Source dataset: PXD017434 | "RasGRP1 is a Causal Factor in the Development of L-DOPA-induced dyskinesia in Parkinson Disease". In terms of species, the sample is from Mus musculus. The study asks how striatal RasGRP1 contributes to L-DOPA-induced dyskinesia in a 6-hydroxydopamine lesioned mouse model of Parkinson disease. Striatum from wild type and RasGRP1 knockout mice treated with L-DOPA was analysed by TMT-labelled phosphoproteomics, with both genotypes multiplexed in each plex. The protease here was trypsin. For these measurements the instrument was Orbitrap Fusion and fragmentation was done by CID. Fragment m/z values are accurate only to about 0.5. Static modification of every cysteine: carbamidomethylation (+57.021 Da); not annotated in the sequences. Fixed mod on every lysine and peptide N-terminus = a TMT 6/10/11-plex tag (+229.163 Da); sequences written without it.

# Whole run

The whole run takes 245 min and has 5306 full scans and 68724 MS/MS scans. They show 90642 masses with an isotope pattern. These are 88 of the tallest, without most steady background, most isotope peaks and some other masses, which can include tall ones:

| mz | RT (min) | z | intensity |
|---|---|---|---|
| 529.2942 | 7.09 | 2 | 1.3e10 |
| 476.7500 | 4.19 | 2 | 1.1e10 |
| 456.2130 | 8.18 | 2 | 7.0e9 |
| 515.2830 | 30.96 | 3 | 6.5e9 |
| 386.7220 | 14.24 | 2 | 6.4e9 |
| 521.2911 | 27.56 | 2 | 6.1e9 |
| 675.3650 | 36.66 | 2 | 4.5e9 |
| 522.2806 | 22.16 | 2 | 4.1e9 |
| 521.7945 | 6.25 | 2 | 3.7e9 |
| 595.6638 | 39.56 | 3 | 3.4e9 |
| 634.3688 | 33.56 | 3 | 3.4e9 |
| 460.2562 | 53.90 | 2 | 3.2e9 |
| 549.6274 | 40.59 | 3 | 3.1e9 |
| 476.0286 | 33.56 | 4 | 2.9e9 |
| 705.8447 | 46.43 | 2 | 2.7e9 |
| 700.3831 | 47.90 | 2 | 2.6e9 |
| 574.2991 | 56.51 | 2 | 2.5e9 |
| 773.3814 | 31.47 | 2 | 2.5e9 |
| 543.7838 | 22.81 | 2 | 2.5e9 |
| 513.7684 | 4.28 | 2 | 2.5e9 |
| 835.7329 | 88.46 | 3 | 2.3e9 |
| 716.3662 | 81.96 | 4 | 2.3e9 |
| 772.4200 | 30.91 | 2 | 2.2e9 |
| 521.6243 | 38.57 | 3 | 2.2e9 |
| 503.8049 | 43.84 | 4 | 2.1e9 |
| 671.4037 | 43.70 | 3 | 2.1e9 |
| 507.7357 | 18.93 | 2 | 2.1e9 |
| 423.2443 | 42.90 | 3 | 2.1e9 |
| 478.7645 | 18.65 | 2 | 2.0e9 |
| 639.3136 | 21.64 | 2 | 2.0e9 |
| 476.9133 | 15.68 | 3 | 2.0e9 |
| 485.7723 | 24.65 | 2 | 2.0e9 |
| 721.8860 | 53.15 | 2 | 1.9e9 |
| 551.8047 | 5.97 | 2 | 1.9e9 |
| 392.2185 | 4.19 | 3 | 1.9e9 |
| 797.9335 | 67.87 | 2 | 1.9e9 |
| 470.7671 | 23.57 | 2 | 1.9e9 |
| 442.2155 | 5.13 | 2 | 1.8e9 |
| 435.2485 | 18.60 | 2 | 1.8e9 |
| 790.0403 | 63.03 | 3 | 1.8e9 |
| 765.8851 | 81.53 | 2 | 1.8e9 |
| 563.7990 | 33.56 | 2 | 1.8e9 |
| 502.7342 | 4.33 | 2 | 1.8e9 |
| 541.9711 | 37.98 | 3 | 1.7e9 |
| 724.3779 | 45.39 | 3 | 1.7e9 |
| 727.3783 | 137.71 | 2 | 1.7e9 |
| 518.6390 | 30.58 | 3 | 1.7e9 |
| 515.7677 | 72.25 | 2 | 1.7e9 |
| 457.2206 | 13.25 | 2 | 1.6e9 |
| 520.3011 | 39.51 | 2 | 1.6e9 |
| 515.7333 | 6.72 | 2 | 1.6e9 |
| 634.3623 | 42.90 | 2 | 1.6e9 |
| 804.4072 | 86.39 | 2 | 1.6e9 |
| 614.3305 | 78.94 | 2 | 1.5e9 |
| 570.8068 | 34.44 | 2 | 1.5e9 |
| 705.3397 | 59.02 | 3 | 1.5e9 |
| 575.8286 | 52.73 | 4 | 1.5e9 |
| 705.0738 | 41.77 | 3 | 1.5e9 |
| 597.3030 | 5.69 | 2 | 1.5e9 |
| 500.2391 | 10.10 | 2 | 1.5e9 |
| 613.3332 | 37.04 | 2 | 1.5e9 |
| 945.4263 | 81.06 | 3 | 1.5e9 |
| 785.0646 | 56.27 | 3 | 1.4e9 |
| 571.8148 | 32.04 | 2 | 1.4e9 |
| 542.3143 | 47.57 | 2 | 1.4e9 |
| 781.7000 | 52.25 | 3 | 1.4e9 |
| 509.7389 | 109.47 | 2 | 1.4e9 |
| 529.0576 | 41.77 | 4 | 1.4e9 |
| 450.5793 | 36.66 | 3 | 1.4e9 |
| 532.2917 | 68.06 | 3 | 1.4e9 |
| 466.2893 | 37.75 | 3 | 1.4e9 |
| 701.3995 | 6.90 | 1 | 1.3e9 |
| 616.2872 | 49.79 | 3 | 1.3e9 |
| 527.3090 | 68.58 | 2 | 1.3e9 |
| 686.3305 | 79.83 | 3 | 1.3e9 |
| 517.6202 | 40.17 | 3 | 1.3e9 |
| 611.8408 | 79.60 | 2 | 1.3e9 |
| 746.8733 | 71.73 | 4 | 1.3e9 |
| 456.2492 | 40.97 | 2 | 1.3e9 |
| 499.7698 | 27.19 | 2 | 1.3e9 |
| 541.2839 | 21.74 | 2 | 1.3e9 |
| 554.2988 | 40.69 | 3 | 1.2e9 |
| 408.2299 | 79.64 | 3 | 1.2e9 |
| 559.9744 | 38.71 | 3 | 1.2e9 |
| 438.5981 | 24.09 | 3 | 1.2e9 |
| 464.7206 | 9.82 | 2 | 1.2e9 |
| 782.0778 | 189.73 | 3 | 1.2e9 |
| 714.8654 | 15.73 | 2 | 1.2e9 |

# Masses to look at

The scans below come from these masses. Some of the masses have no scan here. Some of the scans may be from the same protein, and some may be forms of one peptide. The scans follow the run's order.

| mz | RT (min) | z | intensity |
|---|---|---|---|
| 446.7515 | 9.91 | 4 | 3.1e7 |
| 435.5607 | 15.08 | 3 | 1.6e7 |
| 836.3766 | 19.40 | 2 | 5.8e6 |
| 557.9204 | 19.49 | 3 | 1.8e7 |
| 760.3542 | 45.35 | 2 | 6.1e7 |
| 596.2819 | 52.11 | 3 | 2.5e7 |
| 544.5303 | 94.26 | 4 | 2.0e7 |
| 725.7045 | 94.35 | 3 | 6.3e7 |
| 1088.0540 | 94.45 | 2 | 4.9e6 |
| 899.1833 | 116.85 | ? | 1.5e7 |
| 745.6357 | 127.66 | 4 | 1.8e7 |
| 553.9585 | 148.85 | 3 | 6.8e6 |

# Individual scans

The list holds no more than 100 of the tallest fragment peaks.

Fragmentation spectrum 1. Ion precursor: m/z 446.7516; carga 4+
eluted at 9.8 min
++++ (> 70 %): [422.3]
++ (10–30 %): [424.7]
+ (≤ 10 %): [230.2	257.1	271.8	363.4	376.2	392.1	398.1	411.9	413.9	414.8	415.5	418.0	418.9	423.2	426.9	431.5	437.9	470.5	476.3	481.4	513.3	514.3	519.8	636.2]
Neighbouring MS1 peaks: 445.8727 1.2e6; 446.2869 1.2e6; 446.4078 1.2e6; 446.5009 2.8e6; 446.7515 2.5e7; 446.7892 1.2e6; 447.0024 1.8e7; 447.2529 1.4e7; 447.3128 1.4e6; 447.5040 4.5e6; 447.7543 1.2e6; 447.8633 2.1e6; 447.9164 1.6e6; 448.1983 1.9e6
Proposed peptide: RRPPRS(+79.97)PDHK
Confidence: confident, 99%
Identified fragments:
422.3,p-H3PO4 4+
424.7,b8 3+
513.3,y2
392.1,b8-H3PO4 3+
481.4,b6-H3PO4 2+

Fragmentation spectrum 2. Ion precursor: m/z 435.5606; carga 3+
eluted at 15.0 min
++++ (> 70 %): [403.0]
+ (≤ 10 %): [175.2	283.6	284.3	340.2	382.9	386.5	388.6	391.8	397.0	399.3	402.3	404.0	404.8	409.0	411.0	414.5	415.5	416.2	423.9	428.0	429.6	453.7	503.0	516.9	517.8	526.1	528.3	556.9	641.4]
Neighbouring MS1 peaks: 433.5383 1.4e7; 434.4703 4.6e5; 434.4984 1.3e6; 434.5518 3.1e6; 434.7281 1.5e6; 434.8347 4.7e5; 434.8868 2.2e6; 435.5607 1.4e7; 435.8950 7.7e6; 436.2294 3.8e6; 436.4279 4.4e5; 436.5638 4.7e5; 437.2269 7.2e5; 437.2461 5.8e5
Proposed peptide: RPT(+79.97)IESHR
Confidence: confident, 99%
Identified fragments:
403.0,p-H3PO4 3+
386.5,b1
556.9,b7-H2O 2+
340.2,b4-H3PO4 2+
283.6,b3-H3PO4 2+
516.9,b7-H3PO4 2+
399.3,y3
175.2,y1

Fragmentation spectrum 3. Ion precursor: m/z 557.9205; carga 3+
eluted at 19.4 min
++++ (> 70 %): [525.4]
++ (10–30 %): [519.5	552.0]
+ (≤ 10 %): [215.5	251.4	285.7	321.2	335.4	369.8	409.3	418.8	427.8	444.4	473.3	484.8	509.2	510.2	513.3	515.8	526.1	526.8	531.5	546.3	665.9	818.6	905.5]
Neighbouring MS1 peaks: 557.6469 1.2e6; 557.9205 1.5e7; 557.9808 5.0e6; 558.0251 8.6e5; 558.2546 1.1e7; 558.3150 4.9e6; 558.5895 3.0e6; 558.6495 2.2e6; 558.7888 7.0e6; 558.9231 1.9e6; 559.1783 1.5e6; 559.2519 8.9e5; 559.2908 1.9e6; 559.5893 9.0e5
Proposed peptide: RDS(+79.97)VSGGGPCTNR
Confidence: confident, 98%
Identified fragments:
525.4,p-H3PO4 3+
552.0,p-H2O 3+
335.4,b4-H3PO4 2+
285.7,b3-H3PO4 2+
818.6,y8
444.4,y9-H2O 2+
905.5,y9
473.3,a2

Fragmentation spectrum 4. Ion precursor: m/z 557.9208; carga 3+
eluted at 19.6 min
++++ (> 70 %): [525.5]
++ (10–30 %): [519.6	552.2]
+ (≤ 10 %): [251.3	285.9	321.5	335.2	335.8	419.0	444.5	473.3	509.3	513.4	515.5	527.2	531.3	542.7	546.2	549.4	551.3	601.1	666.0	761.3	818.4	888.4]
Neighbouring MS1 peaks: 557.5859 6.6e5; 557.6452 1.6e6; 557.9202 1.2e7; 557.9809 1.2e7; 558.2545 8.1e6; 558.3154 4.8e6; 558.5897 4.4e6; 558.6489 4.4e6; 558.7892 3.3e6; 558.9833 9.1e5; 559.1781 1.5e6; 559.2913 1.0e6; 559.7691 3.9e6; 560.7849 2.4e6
Proposed peptide: RDS(+79.97)VSGGGPCTNR
Confidence: fairly confident, 85%
Alternatives: RDSVS(+79.97)GGGPCTNR (doubtful, 5%); RDSVSGGGPCT(+79.97)NR (doubtful, 5%)
These differ only in where the modification sits.
Identified fragments for the first candidate:
525.5,p-H3PO4 3+
552.2,p-H2O 3+
335.2,b4-H3PO4 2+
285.9,b3-H3PO4 2+
473.3,a2
818.4,y8
761.3,y7

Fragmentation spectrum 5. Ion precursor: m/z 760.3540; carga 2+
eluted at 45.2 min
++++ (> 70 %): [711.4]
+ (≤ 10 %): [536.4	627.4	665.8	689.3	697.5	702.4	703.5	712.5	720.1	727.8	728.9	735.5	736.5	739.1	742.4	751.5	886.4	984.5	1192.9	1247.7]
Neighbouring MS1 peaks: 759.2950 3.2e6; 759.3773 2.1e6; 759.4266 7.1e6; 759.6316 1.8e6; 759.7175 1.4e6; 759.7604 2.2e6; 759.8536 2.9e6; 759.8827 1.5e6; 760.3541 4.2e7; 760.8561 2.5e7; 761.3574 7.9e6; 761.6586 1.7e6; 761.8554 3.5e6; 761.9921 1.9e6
Proposed peptide: SFTHS(+79.97)DCK
Confidence: leaning, 75%
Alternatives: S(+79.97)FTHSDCK (doubtful, 5%); other (doubtful, 20%)
These differ only in where the modification sits.
Identified fragments for the first candidate:
711.4,p-H3PO4 2+
702.4,b4
751.5,p-H2O 2+
536.4,y2
886.4,b6-H3PO4
984.5,b6
703.5,b4 M+1

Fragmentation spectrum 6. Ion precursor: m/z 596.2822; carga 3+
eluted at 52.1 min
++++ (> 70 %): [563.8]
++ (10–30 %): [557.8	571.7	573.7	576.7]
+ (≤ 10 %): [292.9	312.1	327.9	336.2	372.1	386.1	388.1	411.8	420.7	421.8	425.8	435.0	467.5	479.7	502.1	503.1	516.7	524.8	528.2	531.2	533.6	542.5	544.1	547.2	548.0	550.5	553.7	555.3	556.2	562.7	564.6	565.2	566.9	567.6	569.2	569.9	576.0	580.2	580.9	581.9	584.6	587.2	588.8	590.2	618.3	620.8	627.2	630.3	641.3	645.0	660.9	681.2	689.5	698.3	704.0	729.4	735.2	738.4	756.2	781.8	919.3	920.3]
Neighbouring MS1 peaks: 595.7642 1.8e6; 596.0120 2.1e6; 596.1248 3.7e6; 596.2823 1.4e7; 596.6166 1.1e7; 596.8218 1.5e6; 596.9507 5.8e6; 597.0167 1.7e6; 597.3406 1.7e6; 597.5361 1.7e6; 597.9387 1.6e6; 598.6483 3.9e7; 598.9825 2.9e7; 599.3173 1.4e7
Proposed peptide: RES(+79.97)SVYDISEHR
Confidence: leaning, 65%
Alternatives: RESS(+79.97)VYDISEHR (doubtful, 35%)
These differ only in where the modification sits.
Identified fragments for the first candidate:
563.8,p-H3PO4 3+
573.7,b7 2+
641.3,y5
312.1,y2
919.3,y7
524.8,b7-H3PO4 2+
689.5,b10-H3PO4 2+
528.2,y4
630.3,b8 2+
756.2,y6
920.3,y7 M+1

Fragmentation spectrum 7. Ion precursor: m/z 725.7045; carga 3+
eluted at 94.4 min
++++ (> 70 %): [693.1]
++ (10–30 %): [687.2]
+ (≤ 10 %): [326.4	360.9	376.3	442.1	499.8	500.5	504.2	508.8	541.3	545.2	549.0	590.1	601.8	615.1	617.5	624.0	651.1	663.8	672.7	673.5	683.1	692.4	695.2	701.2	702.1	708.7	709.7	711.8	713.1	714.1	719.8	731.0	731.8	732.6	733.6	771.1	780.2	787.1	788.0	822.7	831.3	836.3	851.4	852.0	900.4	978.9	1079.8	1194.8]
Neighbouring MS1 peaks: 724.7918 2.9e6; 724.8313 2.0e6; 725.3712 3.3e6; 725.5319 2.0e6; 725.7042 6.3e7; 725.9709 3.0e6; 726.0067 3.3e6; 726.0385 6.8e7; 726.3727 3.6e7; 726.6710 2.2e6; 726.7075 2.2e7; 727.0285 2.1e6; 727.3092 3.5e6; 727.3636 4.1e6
Proposed peptide: RQHS(+79.97)YDTFVDLQK
Confidence: confident, 99%
Identified fragments:
693.1,p-H3PO4 3+
780.2,b10 2+
617.5,y3
731.0,b10-H3PO4 2+
504.2,y2
673.5,b9-H3PO4 2+
836.3,b11 2+
499.8,b6-H3PO4 2+
900.4,b12 2+
376.3,y1
442.1,b5-H3PO4 2+
663.8,b8-H2O 2+
326.4,b3 2+
732.6,y4
1079.8,y7
733.6,y4 M+1

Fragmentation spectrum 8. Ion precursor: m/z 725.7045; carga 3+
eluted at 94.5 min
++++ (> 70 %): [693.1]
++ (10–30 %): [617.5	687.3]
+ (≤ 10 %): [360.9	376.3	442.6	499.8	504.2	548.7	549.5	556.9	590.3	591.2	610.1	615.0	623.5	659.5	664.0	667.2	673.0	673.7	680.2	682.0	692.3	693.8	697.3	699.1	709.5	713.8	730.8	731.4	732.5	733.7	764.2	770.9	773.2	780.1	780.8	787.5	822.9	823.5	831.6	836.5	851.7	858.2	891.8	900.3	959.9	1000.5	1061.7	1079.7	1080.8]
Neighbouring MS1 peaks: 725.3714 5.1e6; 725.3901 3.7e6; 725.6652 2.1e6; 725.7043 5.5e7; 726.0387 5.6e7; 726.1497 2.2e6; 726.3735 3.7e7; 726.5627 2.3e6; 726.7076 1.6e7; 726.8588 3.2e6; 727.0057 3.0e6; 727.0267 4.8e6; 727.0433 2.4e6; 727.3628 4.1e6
Same precursor as scan 7 and at about the same time. Shared peaks include scan 7's b10 2+, b11 2+, y3, y4 and y7.
Proposed peptide: RQHS(+79.97)YDTFVDLQK
Confidence: confident, 99%
Identified fragments:
693.1,p-H3PO4 3+
617.5,y3
548.7,b6 2+ or y11-H2O 3+
780.1,b10 2+
499.8,b6-H3PO4 2+
673.0,b8 2+
836.5,b11 2+
1079.7,y7
732.5,y4
664.0,b8-H2O 2+
673.7,b9-H3PO4 2+
770.9,b10-H2O 2+
733.7,y4 M+1
1080.8,y7 M+1

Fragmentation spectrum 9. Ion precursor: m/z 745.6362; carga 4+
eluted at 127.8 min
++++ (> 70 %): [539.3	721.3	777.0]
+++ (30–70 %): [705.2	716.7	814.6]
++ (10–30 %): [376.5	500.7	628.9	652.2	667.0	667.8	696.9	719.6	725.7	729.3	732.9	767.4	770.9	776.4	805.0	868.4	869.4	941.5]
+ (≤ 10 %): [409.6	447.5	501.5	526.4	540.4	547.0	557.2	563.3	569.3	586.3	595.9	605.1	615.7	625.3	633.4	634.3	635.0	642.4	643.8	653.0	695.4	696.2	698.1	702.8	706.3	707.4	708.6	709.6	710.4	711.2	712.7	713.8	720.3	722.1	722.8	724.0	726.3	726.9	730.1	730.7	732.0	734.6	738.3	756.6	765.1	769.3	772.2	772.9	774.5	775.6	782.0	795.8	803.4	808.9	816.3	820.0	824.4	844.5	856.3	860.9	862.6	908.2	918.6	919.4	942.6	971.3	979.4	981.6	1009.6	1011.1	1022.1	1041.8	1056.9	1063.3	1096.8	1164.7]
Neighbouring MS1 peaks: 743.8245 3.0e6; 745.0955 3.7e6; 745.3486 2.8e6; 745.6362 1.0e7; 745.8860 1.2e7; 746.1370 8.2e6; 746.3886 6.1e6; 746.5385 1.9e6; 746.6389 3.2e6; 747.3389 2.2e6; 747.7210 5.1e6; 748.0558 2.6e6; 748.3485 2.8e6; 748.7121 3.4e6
Proposed peptide: TKENS(+79.97)PHWEHVDLTDIYK
Confidence: confident, 98%
Identified fragments:
721.3,p-H3PO4 4+
777.0,b15 3+
539.3,y2
814.6,b16 3+
500.7,b5-H3PO4 2+
941.5,y13 2+
868.4,y5
652.2,y3
628.9,b11 3+
767.4,y4
667.0,y9 2+ or b7 2+
869.4,y5 M+1
634.3,y3-H2O or b12-H3PO4 3+
1164.7,b15 2+
540.4,y2 M+1
981.6,y6

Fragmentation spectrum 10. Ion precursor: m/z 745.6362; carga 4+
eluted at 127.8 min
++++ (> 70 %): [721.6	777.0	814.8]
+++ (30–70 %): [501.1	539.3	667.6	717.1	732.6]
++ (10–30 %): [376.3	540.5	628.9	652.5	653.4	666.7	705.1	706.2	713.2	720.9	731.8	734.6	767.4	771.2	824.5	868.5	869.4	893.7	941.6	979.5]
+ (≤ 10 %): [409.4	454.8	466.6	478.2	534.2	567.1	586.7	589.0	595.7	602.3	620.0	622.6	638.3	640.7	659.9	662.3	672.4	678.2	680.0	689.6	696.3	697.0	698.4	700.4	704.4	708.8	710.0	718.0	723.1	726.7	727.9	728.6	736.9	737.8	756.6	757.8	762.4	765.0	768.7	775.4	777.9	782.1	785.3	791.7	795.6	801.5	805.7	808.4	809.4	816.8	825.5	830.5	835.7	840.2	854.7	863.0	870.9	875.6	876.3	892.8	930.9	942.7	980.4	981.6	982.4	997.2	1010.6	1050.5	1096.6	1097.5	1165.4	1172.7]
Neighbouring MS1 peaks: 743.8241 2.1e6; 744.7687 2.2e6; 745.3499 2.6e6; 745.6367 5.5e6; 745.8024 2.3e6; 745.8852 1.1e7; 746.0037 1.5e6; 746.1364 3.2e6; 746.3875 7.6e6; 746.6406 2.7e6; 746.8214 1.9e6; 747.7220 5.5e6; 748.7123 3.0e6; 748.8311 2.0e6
Same precursor as scan 9 and at about the same time. Recurring here: that scan's b15 3+, b16 3+, y2, y3, y4, y5, y6 and y13 2+.
Proposed peptide: TKENS(+79.97)PHWEHVDLTDIYK
Confidence: confident, 98%
Identified fragments:
777.0,b15 3+
721.6,p-H3PO4 4+
814.8,b16 3+
539.3,y2
501.1,b5-H3PO4 2+
628.9,b11 3+
941.6,y13 2+
767.4,y4
868.5,y5
652.5,y3
666.7,y9 2+ or b7 2+
731.8,y10 2+
540.5,y2 M+1
824.5,b9 2+ or y11 2+
376.3,y1
595.7,y12 3+ or b10 3+
775.4,b9-H3PO4 2+
981.6,y6
1097.5,y16-H3PO4 2+ or b6-H3PO4
1096.6,y7

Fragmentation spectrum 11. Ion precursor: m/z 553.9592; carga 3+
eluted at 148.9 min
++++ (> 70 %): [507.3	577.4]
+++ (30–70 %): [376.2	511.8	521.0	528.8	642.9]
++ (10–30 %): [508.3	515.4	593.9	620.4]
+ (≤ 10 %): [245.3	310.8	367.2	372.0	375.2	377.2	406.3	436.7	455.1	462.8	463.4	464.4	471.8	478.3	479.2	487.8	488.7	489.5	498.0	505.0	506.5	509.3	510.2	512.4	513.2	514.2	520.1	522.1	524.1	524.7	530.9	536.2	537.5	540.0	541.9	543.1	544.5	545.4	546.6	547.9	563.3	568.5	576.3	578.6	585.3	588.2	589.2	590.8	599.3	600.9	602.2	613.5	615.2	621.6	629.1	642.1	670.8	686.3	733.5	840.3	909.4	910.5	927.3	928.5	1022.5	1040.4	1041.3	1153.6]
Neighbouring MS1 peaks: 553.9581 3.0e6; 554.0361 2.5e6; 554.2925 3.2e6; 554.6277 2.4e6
Proposed peptide: SMS(+79.97)APGSLLMK
Confidence: tentative, 60%
Alternatives: S(+79.97)MSAPGSLLMK (tentative, 40%)
These differ only in where the modification sits.
Identified fragments for the first candidate:
577.4,b9 2+
507.3,y2
376.2,y1
521.0,b8 2+
511.8,b8-H2O 2+
642.9,b10 2+
620.4,y3
508.3,y2 M+1
593.9,b10-H3PO4 2+
1040.4,b8
310.8,y3 2+
909.4,b7-H2O
377.2,y1 M+1
487.8,y7 2+
621.6,y3 M+1
1041.3,b8 M+1
471.8,b8-H3PO4 2+
733.5,y4
927.3,b7
588.2,b4-H3PO4
464.4,b7 2+
686.3,b4
928.5,b7 M+1
840.3,b6
1153.6,b9
910.5,b7-H2O M+1
589.2,b4-H3PO4 M+1

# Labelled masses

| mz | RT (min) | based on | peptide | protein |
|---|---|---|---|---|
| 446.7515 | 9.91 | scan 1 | RRPPRS(+79.97)PDHK | Grin2b |
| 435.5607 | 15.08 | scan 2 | RPT(+79.97)IESHR | Camkk1 |
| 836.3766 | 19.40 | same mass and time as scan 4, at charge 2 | RDS(+79.97)VSGGGPCTNR (site uncertain) | Grin2b |
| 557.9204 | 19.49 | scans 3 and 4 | RDS(+79.97)VSGGGPCTNR | Grin2b |
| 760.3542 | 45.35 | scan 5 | SFTHS(+79.97)DCK (uncertain) | Grin2b, if the peptide is right |
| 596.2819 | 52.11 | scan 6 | RES(+79.97)SVYDISEHR (site uncertain) | Grin2b |
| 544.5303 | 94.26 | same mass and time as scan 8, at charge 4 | RQHS(+79.97)YDTFVDLQK | Grin2b |
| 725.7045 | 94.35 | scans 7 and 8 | RQHS(+79.97)YDTFVDLQK | Grin2b |
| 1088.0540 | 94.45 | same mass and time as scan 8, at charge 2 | RQHS(+79.97)YDTFVDLQK | Grin2b |
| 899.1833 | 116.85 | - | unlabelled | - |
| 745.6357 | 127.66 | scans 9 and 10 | TKENS(+79.97)PHWEHVDLTDIYK | Grin2b |
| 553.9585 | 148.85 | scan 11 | SMS(+79.97)APGSLLMK (site uncertain) | Camkk1 |

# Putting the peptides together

- Scans 1, 3, 4, 6, 7, 8, 9 and 10: 5 peptides of Glutamate receptor ionotropic, NMDA 2B (Grin2b, Q01097). These scans cover residues 927-938, 1111-1120, 1139-1156, 1164-1176 and 1300-1312 of its 1482 residues. Scan 5 may belong here too.
- Scans 2 and 11: 2 peptides of Calcium/calmodulin-dependent protein kinase kinase 1 (Camkk1, Q8VBY2). These scans cover residues 106-113 and 473-483 of its 505 residues.